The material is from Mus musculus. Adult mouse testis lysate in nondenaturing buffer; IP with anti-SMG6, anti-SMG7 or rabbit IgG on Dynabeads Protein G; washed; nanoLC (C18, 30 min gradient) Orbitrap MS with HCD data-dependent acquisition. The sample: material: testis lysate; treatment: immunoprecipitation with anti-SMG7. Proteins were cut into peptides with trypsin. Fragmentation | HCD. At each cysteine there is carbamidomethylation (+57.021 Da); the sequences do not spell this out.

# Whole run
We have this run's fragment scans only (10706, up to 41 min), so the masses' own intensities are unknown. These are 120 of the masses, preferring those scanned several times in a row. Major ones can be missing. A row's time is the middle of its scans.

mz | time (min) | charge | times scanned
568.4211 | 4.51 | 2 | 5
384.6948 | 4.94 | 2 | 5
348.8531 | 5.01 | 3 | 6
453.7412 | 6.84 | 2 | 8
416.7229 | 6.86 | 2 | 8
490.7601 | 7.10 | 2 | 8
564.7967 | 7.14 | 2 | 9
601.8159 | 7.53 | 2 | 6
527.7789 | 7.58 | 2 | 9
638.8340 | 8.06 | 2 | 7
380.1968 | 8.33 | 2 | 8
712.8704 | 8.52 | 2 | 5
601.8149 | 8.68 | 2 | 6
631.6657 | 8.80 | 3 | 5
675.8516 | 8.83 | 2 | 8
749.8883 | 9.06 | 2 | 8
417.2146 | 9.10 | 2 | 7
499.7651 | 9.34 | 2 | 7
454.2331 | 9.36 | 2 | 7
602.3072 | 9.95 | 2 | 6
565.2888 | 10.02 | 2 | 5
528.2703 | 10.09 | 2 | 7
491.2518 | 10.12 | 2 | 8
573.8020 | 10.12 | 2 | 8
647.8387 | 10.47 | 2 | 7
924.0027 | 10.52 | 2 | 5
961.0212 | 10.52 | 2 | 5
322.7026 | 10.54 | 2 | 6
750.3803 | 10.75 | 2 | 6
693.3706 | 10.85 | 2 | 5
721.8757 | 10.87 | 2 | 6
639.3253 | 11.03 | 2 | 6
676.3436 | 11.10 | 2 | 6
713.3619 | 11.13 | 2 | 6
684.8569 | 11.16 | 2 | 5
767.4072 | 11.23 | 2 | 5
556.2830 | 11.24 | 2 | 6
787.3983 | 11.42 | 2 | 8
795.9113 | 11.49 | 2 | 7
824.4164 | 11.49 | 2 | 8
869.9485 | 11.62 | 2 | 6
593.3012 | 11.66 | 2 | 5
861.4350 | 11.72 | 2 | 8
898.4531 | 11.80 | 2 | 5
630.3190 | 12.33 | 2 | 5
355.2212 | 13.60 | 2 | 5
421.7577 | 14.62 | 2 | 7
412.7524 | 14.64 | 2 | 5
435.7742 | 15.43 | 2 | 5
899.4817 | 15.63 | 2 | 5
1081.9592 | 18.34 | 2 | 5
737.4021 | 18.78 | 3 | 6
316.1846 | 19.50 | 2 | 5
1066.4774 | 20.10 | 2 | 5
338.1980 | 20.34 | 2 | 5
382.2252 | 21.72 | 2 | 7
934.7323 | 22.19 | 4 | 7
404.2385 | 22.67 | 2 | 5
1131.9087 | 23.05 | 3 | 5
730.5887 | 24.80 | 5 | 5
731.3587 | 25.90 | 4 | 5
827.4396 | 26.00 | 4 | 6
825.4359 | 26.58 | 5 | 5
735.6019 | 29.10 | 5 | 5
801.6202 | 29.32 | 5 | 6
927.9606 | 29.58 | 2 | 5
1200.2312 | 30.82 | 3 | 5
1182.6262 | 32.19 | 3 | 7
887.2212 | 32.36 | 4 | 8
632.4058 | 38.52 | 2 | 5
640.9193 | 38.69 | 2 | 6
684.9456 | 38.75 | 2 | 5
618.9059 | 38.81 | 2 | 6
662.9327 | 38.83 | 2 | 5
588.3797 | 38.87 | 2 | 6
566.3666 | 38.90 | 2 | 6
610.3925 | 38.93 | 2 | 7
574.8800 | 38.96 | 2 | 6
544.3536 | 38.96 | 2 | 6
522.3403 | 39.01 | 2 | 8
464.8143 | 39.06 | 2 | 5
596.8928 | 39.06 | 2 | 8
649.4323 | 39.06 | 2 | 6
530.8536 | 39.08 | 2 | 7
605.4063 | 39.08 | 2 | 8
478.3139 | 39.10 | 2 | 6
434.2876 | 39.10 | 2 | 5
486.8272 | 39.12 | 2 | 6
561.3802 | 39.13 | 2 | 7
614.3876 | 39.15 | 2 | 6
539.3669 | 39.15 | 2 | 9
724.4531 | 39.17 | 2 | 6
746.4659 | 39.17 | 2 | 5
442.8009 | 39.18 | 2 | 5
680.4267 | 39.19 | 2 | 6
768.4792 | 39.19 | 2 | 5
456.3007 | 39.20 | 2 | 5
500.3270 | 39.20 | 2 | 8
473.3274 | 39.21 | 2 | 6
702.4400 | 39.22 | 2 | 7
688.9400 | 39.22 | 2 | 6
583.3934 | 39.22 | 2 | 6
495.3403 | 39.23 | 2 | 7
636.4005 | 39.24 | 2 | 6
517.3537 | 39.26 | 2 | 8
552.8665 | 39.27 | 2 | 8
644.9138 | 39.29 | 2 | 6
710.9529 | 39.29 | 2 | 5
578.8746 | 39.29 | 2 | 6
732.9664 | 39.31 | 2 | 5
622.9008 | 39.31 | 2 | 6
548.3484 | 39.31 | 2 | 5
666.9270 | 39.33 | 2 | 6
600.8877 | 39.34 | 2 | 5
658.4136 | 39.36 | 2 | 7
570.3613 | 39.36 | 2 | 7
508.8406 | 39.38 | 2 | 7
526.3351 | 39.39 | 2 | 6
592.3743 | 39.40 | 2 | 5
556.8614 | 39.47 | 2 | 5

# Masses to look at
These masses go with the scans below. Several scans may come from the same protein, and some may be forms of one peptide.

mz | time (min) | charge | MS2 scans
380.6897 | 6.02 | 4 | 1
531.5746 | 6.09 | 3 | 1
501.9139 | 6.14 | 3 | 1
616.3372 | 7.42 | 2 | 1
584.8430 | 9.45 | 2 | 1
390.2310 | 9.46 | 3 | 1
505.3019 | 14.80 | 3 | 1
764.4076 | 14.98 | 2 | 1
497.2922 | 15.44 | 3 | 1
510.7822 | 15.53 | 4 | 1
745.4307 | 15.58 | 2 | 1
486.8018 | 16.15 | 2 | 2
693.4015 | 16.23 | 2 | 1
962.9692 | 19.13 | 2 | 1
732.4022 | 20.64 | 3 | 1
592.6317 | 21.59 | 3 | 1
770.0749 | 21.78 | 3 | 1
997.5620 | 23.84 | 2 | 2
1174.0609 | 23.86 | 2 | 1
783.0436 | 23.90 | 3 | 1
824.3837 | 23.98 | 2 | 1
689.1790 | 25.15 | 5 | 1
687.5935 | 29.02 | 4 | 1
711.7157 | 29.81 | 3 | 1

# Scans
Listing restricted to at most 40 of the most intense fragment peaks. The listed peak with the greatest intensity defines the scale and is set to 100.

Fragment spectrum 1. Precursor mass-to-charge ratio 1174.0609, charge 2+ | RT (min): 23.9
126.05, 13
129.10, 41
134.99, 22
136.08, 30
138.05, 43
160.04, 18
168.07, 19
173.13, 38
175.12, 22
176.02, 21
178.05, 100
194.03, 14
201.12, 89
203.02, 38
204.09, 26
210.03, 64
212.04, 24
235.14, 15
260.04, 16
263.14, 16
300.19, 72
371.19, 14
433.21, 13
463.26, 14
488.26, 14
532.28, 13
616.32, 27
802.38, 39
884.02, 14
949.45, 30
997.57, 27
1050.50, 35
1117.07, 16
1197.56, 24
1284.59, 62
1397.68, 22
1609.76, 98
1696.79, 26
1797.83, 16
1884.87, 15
Proposed sequence: TVVYSTSPDISFTFGEQNQAR
Match probability: 99%
From: Ecto-ADP-ribosyltransferase 3 (Art3, Q8R2G4)
What each peak is:
Y immonium	136.08
a2	173.13
y1	175.12
b2	201.12
VY-CO internal	235.14
VY internal	263.14
b3	300.19
b4	463.26
y4	488.26
b5-H2O	532.28
y5	616.32
y7	802.38
y8	949.45
y9	1050.50
y10	1197.56
y11	1284.59
y12	1397.68
y14	1609.76
y15	1696.79
y16	1797.83
y17	1884.87

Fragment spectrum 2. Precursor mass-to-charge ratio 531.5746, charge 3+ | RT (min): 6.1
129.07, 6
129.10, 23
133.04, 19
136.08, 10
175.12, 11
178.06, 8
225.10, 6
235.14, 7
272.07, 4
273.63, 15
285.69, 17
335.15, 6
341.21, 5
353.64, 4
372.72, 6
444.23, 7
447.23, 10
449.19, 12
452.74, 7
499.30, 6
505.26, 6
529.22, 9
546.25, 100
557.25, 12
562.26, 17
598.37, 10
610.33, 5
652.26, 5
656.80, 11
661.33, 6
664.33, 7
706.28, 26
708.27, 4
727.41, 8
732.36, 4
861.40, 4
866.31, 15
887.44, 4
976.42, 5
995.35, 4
Proposed sequence: GGKKGAVECCPNCR
Match probability: 99%
From: DnaJ homolog subfamily A member 1 (Dnaja1, P63037)
What each peak is:
GA internal	129.07
C(cam) immonium	133.04
y1	175.12
y3^2+	225.10
y4^2+	273.63
y2	335.15
y5^2+	353.64
b9^2+	444.23
y3	449.19
b6	499.30
y4-NH3	529.22
y4	546.25
b7	598.37
y5	706.28
b8	727.41
y6	866.31
b9	887.44
y7	995.35

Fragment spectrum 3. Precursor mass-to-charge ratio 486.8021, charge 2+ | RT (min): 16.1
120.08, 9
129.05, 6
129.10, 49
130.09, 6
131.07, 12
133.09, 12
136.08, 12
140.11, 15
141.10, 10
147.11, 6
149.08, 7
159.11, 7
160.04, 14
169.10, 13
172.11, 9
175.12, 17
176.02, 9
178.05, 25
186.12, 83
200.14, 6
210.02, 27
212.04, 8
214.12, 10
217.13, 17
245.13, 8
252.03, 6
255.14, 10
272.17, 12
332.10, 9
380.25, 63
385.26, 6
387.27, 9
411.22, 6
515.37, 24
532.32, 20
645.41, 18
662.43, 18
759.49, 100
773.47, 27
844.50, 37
Proposed sequence: KAQLFLPR
Match probability: 99%
From: Ecto-ADP-ribosyltransferase 3 (Art3, Q8R2G4)
What each peak is:
F immonium	120.08
y1	175.12
b2	200.14
y2-NH3	255.14
y2	272.17
y3	385.26
y4	532.32
y5	645.41
y6	773.47
y7	844.50

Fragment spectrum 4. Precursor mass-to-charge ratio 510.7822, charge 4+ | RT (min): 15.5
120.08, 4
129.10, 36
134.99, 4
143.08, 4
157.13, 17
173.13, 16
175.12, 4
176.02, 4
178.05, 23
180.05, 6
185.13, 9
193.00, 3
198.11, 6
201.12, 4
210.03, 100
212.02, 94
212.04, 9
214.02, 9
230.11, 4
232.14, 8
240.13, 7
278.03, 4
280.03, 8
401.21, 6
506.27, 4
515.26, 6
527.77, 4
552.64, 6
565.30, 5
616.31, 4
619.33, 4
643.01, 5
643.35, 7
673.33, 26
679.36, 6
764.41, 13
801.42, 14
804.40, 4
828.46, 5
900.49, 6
Proposed sequence: LAAEKGIDLTQVKGTGPEGR
Match probability: 99%
From: Dihydrolipoyllysine-residue acetyltransferase component of pyruvate dehydrogenase complex, mitochondrial (Dlat, Q8BMF4)
What each peak is:
a2	157.13
y1	175.12
b2	185.13
y2	232.14
y8^2+	401.21
y10-NH3^2+	506.27
y5	515.26
y16^3+	552.64
y11^2+	565.30
y6	616.31
y18^3+	619.33
y19^3+	643.01
y19^3+ isotope	643.35
y7	673.33
y13^2+	679.36
y15^2+	764.41
y8	801.42
y16^2+	828.46
y9	900.49

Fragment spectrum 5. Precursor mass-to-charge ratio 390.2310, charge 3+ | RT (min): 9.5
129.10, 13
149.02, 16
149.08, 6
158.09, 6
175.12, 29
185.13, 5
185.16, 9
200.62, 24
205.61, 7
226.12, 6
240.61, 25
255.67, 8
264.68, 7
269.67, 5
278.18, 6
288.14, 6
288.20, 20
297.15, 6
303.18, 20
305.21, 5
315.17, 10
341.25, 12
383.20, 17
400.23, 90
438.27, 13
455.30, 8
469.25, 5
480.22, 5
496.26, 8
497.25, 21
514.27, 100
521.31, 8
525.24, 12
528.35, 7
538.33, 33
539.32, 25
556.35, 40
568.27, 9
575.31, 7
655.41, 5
Proposed sequence: KLVNTVNPGAR
Match probability: 99%
From: Regulator of nonsense transcripts 1 (Upf1, Q9EPU0)
What each peak is:
y1-NH3	158.09
y1	175.12
y4^2+	200.62
PGA internal	226.12
b5-H2O^2+	269.67
VNT-H2O internal	297.15
y3	303.18
VNT internal	315.17
b3	341.25
y4-NH3	383.20
y4	400.23
b4-NH3	438.27
b4	455.30
y5-NH3	497.25
y5	514.27
a5	528.35
b5-H2O	538.33
b5-NH3	539.32
b5	556.35
b6	655.41

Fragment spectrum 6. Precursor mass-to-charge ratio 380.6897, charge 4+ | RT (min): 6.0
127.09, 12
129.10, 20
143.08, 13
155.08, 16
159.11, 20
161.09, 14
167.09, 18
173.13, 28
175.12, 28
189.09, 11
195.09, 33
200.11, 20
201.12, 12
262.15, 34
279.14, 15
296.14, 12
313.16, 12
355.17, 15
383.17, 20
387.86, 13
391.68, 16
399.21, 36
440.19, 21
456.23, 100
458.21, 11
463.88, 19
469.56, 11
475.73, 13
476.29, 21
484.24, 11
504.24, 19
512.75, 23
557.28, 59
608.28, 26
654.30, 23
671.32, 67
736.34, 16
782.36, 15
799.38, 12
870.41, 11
Proposed sequence: LSTGHGPAQNTGHSR
Match probability: 99%
From: Protamine-3 (Prm3, Q62100)
What each peak is:
GP-CO internal	127.09
GP internal	155.08
ST-CO internal	161.09
GH-CO internal	167.09
a2	173.13
y1	175.12
ST internal	189.09
GH internal	195.09
y3^2+	200.11
b2	201.12
y2	262.15
y5^2+	279.14
TGH internal	296.14
STGH internal	383.17
y11^3+	387.86
y7-NH3^2+	391.68
y3	399.21
y4	456.23
y14^3+	469.56
y9-NH3^2+	475.73
y9^2+	484.24
y10-NH3^2+	504.24
y10^2+	512.75
y5	557.28
y6-NH3	654.30
y6	671.32
y7-NH3	782.36
y7	799.38
y8	870.41

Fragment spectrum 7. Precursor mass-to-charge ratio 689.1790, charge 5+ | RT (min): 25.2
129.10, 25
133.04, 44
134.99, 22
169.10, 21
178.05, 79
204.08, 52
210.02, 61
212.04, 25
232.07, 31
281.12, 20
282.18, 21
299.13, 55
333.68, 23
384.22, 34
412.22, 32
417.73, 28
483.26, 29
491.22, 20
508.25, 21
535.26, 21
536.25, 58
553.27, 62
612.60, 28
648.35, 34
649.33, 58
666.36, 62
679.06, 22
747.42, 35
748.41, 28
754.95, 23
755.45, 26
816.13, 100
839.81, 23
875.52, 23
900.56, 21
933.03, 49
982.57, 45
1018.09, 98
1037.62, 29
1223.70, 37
Proposed sequence: QGNGPVLVCAPSNIAVDQLTEKIHQTGLKVVR
Match probability: 90%
From: Regulator of nonsense transcripts 1 (Upf1, Q9EPU0)
What each peak is:
C(cam) immonium	133.04
AP internal	169.10
CA-CO internal	204.08
CA internal	232.07
PSN-H2O internal	281.12
PSN internal	299.13
PSNI internal	412.22
PSNIA internal	483.26
b6-H2O	535.26
b6-NH3	536.25
b6	553.27
b7-H2O	648.35
b7-NH3	649.33
b7	666.36
y18^3+	679.06
b8-H2O	747.42
y13^2+	754.95
y13^2+ isotope	755.45
y22^3+	816.13
y23^3+	839.81
y15^2+	875.52
y8	900.56
y16^2+	933.03
y17^2+	982.57
y18^2+	1018.09
y9	1037.62
y22^2+	1223.70

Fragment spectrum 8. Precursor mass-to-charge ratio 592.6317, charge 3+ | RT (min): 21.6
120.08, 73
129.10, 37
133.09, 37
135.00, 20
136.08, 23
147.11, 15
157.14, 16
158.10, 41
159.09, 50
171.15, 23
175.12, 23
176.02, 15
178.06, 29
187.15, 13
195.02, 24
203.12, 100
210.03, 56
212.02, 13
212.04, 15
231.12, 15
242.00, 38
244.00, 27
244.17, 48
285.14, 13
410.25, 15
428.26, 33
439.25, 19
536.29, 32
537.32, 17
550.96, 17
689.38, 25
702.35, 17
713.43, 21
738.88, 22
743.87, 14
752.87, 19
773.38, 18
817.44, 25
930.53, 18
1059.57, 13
Proposed sequence: MVWDNAEIQWEARK
Match probability: 90%
From: Ecto-ADP-ribosyltransferase 3 (Art3, Q8R2G4)
What each peak is:
y1-H2O	129.10
y1	147.11
W immonium	159.09
a2	203.12
b2	231.12
y5	689.38
y12^2+	773.38
y6	817.44
y7	930.53
y8	1059.57

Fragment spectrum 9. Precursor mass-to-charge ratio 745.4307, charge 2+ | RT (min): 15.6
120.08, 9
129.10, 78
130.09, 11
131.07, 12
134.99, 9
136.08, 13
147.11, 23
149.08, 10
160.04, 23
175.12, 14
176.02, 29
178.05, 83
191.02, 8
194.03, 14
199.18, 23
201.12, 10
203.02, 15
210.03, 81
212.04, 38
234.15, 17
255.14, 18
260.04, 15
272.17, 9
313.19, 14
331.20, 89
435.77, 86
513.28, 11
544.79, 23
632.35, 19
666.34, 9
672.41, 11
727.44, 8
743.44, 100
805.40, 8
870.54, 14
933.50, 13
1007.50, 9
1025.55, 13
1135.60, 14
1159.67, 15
Proposed sequence: IIKKDIDSFVPSK
Match probability: 99%
From: Dihydrolipoyllysine-residue acetyltransferase component of pyruvate dehydrogenase complex, mitochondrial (Dlat, Q8BMF4)
What each peak is:
F immonium	120.08
y1-H2O	129.10
y1-NH3	130.09
y1	147.11
a2	199.18
y2	234.15
y3-H2O	313.19
y3	331.20
y11^2+	632.35
y9	1007.50
y10	1135.60
b10	1159.67

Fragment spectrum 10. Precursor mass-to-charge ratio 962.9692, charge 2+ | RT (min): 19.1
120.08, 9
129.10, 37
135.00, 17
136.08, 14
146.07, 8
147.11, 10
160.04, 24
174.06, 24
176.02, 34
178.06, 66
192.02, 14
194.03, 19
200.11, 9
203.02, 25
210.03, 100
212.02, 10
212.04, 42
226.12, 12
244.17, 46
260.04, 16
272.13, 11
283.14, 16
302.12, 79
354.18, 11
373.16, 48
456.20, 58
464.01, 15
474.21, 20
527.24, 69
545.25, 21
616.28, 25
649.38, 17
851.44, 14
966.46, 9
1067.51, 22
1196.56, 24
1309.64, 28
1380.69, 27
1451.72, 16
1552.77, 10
Proposed sequence: [Acetyl]-MQATAALETDSDKNYPK
Match probability: 90%
From: RNA-binding protein 44 (Rbm44, Q3V089)
What each peak is:
y1-H2O	129.10
Y immonium	136.08
a1	146.07
y1	147.11
b1	174.06
QA internal	200.11
y2	244.17
b2	302.12
b3	373.16
b4-H2O	456.20
b4	474.21
b5-H2O	527.24
b5	545.25
b6	616.28
y5	649.38
y7	851.44
y8	966.46
y9	1067.51
y10	1196.56
y11	1309.64
y12	1380.69
y13	1451.72
y14	1552.77

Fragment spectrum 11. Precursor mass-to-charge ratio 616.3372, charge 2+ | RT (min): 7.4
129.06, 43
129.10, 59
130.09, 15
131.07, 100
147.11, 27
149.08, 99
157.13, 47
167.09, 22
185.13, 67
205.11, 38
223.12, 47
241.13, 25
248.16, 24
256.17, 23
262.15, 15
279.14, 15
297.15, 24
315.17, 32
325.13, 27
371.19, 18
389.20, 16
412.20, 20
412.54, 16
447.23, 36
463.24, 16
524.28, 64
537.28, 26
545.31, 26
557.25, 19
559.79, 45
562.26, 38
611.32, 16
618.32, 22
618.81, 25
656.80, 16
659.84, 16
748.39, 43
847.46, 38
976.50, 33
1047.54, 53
Proposed sequence: LAAEVSREQTK
Match probability: 99%
From: Coiled-coil domain containing 170 (Ccdc170, D3YXL0)
What each peak is:
y1-H2O	129.10
y1-NH3	130.09
y1	147.11
a2	157.13
b2	185.13
y2	248.16
b3	256.17
AAEV internal	371.19
y9^2+	524.28
y10^2+	559.79
y6	748.39
y7	847.46
y8	976.50
y9	1047.54

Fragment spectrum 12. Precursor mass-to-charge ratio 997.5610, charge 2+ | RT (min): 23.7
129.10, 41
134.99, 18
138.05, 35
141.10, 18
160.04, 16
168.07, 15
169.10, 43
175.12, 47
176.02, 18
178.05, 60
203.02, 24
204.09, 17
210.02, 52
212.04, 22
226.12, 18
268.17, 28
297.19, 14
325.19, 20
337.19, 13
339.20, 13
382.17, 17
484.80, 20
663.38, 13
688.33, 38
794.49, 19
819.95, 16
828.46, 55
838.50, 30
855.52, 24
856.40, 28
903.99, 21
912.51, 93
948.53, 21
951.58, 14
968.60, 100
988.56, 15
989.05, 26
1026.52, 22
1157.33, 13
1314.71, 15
Proposed sequence: VAPAPAGVFTDIPISNIRR
Match probability: 90%
From: Dihydrolipoyllysine-residue acetyltransferase component of pyruvate dehydrogenase complex, mitochondrial (Dlat, Q8BMF4)
What each peak is:
AP-CO internal	141.10
AP internal	169.10
y1	175.12
PAG internal	226.12
b3	268.17
PAGV internal	325.19
APAP internal	337.19
b4	339.20
b8	663.38
y15-NH3^2+	819.95
y15^2+	828.46
y7-NH3	838.50
y7	855.52
y17-NH3^2+	903.99
y17^2+	912.51
y8	968.60
prec-H2O^2+	988.56
prec-NH3^2+	989.05
b11	1026.52
y11-NH3	1314.71

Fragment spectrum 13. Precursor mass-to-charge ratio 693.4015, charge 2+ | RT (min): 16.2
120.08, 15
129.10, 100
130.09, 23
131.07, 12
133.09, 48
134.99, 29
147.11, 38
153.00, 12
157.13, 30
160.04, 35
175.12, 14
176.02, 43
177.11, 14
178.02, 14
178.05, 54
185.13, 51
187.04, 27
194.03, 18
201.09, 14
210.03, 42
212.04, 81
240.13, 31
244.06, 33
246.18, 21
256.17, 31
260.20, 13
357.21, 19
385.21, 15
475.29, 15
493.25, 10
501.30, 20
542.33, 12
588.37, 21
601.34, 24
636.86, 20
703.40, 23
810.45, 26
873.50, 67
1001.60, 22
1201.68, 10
Against scan 4, this peptide measures about 654.31 Da lighter. Shared peaks include scan 4's b2. Moved by the same mass, divided by the ion's charge: that scan's y8 to 147.11 (y1 here), y9 to 246.18 (y2 here), y16^2+ to 501.30 (y9^2+ here).
Proposed sequence: LAAEKGIDLTQVK
Match probability: 99%
From: Dihydrolipoyllysine-residue acetyltransferase component of pyruvate dehydrogenase complex, mitochondrial (Dlat, Q8BMF4)
What each peak is:
y1-H2O	129.10
y1-NH3	130.09
y1	147.11
a2	157.13
b2	185.13
y2	246.18
b3	256.17
y3-NH3	357.21
b4	385.21
y4	475.29
y9^2+	501.30
y5	588.37
y11^2+	601.34
y12^2+	636.86
y6	703.40
y8	873.50
y9	1001.60
y11	1201.68

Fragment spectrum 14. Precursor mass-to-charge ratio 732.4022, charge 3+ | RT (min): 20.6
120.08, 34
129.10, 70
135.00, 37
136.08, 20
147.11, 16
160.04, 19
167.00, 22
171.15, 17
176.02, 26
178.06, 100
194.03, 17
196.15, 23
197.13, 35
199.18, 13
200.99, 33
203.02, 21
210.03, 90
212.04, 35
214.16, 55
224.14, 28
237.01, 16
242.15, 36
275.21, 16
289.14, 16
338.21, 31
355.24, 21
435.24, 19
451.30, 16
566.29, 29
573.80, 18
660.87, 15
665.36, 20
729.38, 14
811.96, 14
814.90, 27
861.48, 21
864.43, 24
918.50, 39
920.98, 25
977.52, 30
Proposed sequence: QLILVGDHCQLGPVVMCKK
Match probability: 90%
From: Regulator of nonsense transcripts 1 (Upf1, Q9EPU0)
What each peak is:
y1-H2O	129.10
y1	147.11
PV internal	197.13
a2	214.16
b2-H2O	224.14
b2	242.15
y2	275.21
CK internal	289.14
b3-NH3	338.21
b3	355.24
y3	435.24
b4-NH3	451.30
y4	566.29
b10-H2O^2+	573.80
y5	665.36
y14^2+	814.90
y7	861.48
y15^2+	864.43
y8	918.50
y16^2+	920.98
y17^2+	977.52

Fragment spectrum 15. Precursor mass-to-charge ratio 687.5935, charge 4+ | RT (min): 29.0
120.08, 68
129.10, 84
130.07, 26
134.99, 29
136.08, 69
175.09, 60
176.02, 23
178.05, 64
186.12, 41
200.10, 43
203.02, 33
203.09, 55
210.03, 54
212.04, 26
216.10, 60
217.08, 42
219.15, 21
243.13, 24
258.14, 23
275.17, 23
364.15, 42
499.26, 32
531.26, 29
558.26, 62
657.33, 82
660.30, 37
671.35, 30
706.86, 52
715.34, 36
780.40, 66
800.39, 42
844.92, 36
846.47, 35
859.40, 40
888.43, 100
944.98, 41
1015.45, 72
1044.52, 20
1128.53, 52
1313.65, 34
Proposed sequence: MASQLEAQISEFVGKLGNESESHQK
Match probability: 99%
From: Coiled-coil domain containing 170 (Ccdc170, D3YXL0)
What each peak is:
F immonium	120.08
y1-H2O	129.10
a2	175.09
GK internal	186.12
AQ internal	200.10
b2	203.09
SQ internal	216.10
SE internal	217.08
LE internal	243.13
y2-NH3	258.14
y2	275.17
SEF internal	364.15
y4	499.26
b5	531.26
y12^2+	657.33
b6	660.30
y13^2+	706.86
y6	715.34
y14^2+	780.40
y15^2+	844.92
b8	859.40
y16^2+	888.43
y17^2+	944.98
y9	1015.45
y19^2+	1044.52
y10	1128.53
y12	1313.65

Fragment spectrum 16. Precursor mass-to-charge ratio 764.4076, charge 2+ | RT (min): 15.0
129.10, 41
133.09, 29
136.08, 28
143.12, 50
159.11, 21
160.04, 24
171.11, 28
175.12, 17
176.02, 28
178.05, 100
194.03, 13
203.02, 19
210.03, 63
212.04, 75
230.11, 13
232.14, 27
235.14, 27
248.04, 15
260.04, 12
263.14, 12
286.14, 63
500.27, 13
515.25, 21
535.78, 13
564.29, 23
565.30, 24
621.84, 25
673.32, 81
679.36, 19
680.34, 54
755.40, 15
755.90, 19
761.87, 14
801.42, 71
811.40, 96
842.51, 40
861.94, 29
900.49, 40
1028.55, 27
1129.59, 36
Against scan 4, the neutral mass is about 512.30 Da lighter. The peaks in common include scan 4's y1, y2, y5, y7, y8, y9, y11^2+ and y13^2+.
Proposed sequence: GIDLTQVKGTGPEGR
Match probability: 99%
From: Dihydrolipoyllysine-residue acetyltransferase component of pyruvate dehydrogenase complex, mitochondrial (Dlat, Q8BMF4)
What each peak is:
a2	143.12
b2	171.11
y1	175.12
TQ internal	230.11
y2	232.14
b3	286.14
b5	500.27
y5	515.25
y11^2+	565.30
y12^2+	621.84
y7	673.32
y13^2+	679.36
prec-H2O^2+	755.40
prec-NH3^2+	755.90
y8	801.42
y9	900.49
y10	1028.55
y11	1129.59

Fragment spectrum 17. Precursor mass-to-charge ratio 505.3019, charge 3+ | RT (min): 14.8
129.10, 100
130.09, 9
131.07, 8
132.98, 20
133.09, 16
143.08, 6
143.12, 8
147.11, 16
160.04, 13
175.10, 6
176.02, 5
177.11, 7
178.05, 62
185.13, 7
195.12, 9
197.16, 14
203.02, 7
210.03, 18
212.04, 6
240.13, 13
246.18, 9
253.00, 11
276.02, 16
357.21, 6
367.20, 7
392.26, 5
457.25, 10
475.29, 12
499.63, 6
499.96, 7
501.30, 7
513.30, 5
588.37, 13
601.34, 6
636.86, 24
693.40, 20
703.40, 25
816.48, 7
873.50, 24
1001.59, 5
Against scan 13, the neutral mass is about 128.10 Da heavier. Shared peaks include that scan's y4, y5, y6, y8, y9, y9^2+, y11^2+ and y12^2+. Moved by the same mass: that scan's b4 to 513.30 (b5 here).
Proposed sequence: KLAAEKGIDLTQVK
Match probability: 99%
From: Dihydrolipoyllysine-residue acetyltransferase component of pyruvate dehydrogenase complex, mitochondrial (Dlat, Q8BMF4)
What each peak is:
y1-H2O	129.10
y1-NH3	130.09
y1	147.11
y2	246.18
y3-NH3	357.21
y4	475.29
prec-NH3^3+	499.63
prec-NH3^3+ isotope	499.96
y9^2+	501.30
b5	513.30
y5	588.37
y11^2+	601.34
y12^2+	636.86
y13^2+	693.40
y6	703.40
y7	816.48
y8	873.50
y9	1001.59

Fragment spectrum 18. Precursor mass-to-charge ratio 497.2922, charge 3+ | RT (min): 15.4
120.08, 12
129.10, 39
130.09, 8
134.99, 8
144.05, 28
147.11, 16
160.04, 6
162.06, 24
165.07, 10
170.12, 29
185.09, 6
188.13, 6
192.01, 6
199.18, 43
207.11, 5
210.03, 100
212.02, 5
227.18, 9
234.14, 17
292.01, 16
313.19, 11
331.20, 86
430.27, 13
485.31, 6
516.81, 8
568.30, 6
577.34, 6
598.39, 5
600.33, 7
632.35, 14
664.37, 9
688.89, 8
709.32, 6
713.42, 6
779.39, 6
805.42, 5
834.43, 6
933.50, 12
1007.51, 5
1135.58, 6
The same neutral mass as scan 9, at another charge and at about the same time. The peaks in common include that scan's y1, y2, y3, y9 and y11^2+.
Proposed sequence: IIKKDIDSFVPSK
Match probability: 99%
From: Dihydrolipoyllysine-residue acetyltransferase component of pyruvate dehydrogenase complex, mitochondrial (Dlat, Q8BMF4)
What each peak is:
F immonium	120.08
y1-H2O	129.10
y1-NH3	130.09
y1	147.11
PS internal	185.09
a2	199.18
b2	227.18
y2	234.14
y3-H2O	313.19
y3	331.20
y4	430.27
IKKD internal	485.31
y10^2+	568.30
y5	577.34
b5	598.39
y11^2+	632.35
y6	664.37
y12^2+	688.89
y7	779.39
y9	1007.51

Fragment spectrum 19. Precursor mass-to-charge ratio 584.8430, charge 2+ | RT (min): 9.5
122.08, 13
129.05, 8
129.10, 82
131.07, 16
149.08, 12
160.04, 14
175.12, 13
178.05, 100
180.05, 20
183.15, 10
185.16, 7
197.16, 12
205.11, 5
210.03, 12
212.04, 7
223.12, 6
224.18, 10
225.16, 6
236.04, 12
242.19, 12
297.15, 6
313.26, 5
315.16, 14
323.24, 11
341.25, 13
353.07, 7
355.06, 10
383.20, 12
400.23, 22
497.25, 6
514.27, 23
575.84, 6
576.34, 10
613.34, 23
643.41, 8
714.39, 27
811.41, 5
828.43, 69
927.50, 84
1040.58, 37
Same neutral mass as scan 5, at another charge and at about the same time. Recurring here: that scan's b3, y1, y4 and y5.
Proposed sequence: KLVNTVNPGAR
Match probability: 99%
From: Regulator of nonsense transcripts 1 (Upf1, Q9EPU0)
What each peak is:
y1	175.12
b2-H2O	224.18
b2-NH3	225.16
b2	242.19
VNT-H2O internal	297.15
a3	313.26
VNT internal	315.16
b3-H2O	323.24
b3	341.25
y4-NH3	383.20
y4	400.23
y5-NH3	497.25
y5	514.27
prec-H2O^2+	575.84
y6	613.34
y7	714.39
y8-NH3	811.41
y8	828.43
y9	927.50
y10	1040.58

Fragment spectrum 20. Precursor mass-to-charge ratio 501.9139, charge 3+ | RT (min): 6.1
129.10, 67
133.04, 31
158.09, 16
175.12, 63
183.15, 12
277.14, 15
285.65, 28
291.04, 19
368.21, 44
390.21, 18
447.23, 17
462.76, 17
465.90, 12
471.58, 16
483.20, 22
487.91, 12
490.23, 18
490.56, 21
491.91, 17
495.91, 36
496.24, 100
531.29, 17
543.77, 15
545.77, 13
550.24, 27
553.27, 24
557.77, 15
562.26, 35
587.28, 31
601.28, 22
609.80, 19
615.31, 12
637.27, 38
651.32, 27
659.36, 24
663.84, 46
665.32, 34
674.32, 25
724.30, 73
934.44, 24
Proposed sequence: none found

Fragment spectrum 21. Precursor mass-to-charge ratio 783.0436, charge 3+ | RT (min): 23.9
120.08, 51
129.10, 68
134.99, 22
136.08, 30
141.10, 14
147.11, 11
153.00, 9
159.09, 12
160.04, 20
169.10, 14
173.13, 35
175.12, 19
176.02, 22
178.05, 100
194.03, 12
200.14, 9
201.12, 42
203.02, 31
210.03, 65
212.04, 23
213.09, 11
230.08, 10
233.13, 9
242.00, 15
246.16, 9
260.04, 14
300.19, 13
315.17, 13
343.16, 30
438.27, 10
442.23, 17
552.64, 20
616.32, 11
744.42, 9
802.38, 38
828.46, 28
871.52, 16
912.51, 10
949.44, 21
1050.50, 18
The same neutral mass as scan 1, in a different charge state and at about the same time. The peaks in common include that scan's b2, b3, y1, y5, y7, y8 and y9.
Proposed sequence: TVVYSTSPDISFTFGEQNQAR
Match probability: 90%
From: Ecto-ADP-ribosyltransferase 3 (Art3, Q8R2G4)
What each peak is:
F immonium	120.08
Y immonium	136.08
a2	173.13
y1	175.12
b2	201.12
y2	246.16
b3	300.19
y5	616.32
y7	802.38
y8	949.44
y9	1050.50

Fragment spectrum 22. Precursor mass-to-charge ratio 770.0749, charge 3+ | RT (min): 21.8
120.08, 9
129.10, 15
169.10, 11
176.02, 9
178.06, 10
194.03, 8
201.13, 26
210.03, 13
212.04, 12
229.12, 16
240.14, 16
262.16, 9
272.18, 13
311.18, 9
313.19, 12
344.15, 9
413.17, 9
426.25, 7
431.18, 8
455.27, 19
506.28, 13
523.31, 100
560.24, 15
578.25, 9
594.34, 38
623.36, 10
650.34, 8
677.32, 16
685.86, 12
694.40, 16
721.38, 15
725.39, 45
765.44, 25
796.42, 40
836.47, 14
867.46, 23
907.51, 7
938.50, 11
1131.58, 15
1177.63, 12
Proposed sequence: DIDSFVPSKAAPAAAAAMAPPGPR
Match probability: 90%
From: Dihydrolipoyllysine-residue acetyltransferase component of pyruvate dehydrogenase complex, mitochondrial (Dlat, Q8BMF4)
What each peak is:
F immonium	120.08
AP internal	169.10
a2	201.13
b2	229.12
AAP internal	240.14
y5^2+	262.16
y2	272.18
AAPA internal	311.18
PSK internal	313.19
b3	344.15
b4-H2O	413.17
y4	426.25
b4	431.18
PSKAA internal	455.27
y5-NH3	506.28
y5	523.31
b5-H2O	560.24
b5	578.25
y6	594.34
b13^2+	650.34
b6	677.32
b14^2+	685.86
b15^2+	721.38
y7	725.39
y8	796.42
y9	867.46
y10	938.50
b11	1131.58
y13	1177.63

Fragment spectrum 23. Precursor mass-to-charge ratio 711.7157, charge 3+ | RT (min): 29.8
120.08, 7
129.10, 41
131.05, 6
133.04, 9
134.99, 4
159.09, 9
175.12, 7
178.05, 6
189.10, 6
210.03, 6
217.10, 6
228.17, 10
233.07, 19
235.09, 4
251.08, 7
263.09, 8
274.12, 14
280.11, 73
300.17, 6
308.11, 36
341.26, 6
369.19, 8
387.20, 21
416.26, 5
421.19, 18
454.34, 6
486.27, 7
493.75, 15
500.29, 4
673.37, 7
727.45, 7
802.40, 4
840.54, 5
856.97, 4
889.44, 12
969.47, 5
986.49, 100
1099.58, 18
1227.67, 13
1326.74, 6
Proposed sequence: CFLSWLVKIPSEQEQLR
Match probability: 99%
From: Regulator of nonsense transcripts 1 (Upf1, Q9EPU0)
What each peak is:
F immonium	120.08
a1	133.04
W immonium	159.09
y1	175.12
VK internal	228.17
SW internal	274.12
a2	280.11
WL internal	300.17
b2	308.11
LVK internal	341.26
LSW-H2O internal	369.19
LSW internal	387.20
y3	416.26
b3	421.19
LVKI internal	454.34
SWLV internal	486.27
y8^2+	493.75
LSWL internal	500.29
y5	673.37
y6	802.40
y14^2+	856.97
y7	889.44
y8-NH3	969.47
y8	986.49
y9	1099.58
y10	1227.67
y11	1326.74

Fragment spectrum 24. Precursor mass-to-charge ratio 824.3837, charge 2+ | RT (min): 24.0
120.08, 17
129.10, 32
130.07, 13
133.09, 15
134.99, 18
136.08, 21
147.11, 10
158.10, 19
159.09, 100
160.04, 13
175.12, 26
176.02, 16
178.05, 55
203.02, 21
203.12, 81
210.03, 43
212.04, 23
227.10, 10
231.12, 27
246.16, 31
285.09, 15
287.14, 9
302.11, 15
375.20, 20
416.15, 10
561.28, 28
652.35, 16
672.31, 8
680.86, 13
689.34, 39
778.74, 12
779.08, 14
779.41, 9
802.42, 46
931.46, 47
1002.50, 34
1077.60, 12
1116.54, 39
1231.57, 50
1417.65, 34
Compared with scan 8, this peptide measures about 128.12 Da lighter. Recurring here: scan 8's b2. Shifted by that mass: that scan's y6 to 689.34 (y5 here), y7 to 802.42 (y6 here), y8 to 931.46 (y7 here).
Proposed sequence: MVWDNAEIQWEAR
Match probability: 99%
From: Ecto-ADP-ribosyltransferase 3 (Art3, Q8R2G4)
What each peak is:
W immonium	159.09
y1	175.12
a2	203.12
b2	231.12
y2	246.16
WD internal	302.11
y3	375.20
WDN internal	416.15
y4	561.28
y5-NH3	672.31
y5	689.34
y6	802.42
y7	931.46
y8	1002.50
y9	1116.54
y10	1231.57
y11	1417.65

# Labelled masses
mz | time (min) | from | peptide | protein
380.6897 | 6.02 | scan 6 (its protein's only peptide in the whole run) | LSTGHGPAQNTGHSR | Prm3 (rests on one peptide)
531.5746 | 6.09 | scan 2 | GGKKGAVECCPNCR | Dnaja1
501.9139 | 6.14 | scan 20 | unknown | -
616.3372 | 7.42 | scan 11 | LAAEVSREQTK | Ccdc170
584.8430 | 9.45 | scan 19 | KLVNTVNPGAR | Upf1
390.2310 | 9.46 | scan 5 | KLVNTVNPGAR | Upf1
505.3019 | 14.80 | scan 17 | KLAAEKGIDLTQVK | Dlat
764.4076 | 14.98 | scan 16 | GIDLTQVKGTGPEGR | Dlat
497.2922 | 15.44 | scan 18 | IIKKDIDSFVPSK | Dlat
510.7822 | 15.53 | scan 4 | LAAEKGIDLTQVKGTGPEGR | Dlat
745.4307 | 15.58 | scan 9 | IIKKDIDSFVPSK | Dlat
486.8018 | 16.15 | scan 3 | KAQLFLPR | Art3
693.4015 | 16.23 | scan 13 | LAAEKGIDLTQVK | Dlat
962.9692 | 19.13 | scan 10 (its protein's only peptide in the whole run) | [Acetyl]-MQATAALETDSDKNYPK | Rbm44 (rests on one peptide)
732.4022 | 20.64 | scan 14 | QLILVGDHCQLGPVVMCKK | Upf1
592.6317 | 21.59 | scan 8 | MVWDNAEIQWEARK | Art3
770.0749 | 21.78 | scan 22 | DIDSFVPSKAAPAAAAAMAPPGPR | Dlat
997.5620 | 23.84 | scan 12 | VAPAPAGVFTDIPISNIRR | Dlat
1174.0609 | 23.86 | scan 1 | TVVYSTSPDISFTFGEQNQAR | Art3
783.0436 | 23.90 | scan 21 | TVVYSTSPDISFTFGEQNQAR | Art3
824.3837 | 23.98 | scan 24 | MVWDNAEIQWEAR | Art3
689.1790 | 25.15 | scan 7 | QGNGPVLVCAPSNIAVDQLTEKIHQTGLKVVR | Upf1
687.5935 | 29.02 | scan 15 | MASQLEAQISEFVGKLGNESESHQK | Ccdc170
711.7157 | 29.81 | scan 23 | CFLSWLVKIPSEQEQLR | Upf1

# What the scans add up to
- Scans 1, 3, 8, 21 and 24: 4 peptides of Ecto-ADP-ribosyltransferase 3 (Art3, Q8R2G4). These scans cover residues 68-88 and 159-179 of its 371 residues.
- Scans 4, 9, 12, 13, 16, 17, 18 and 22: 7 peptides of Dihydrolipoyllysine-residue acetyltransferase component of pyruvate dehydrogenase complex, mitochondrial (Dlat, Q8BMF4). These scans cover residues 358-425 of its 642 residues.
- Scans 5, 7, 14, 19 and 23: 4 peptides of Regulator of nonsense transcripts 1 (Upf1, Q9EPU0). These scans cover residues 232-248, 518-549, 662-680 and 924-934 of its 1124 residues.
- Scans 11 and 15: 2 peptides of Coiled-coil domain containing 170 (Ccdc170, D3YXL0). These scans cover residues 238-248 and 368-392 of its 722 residues.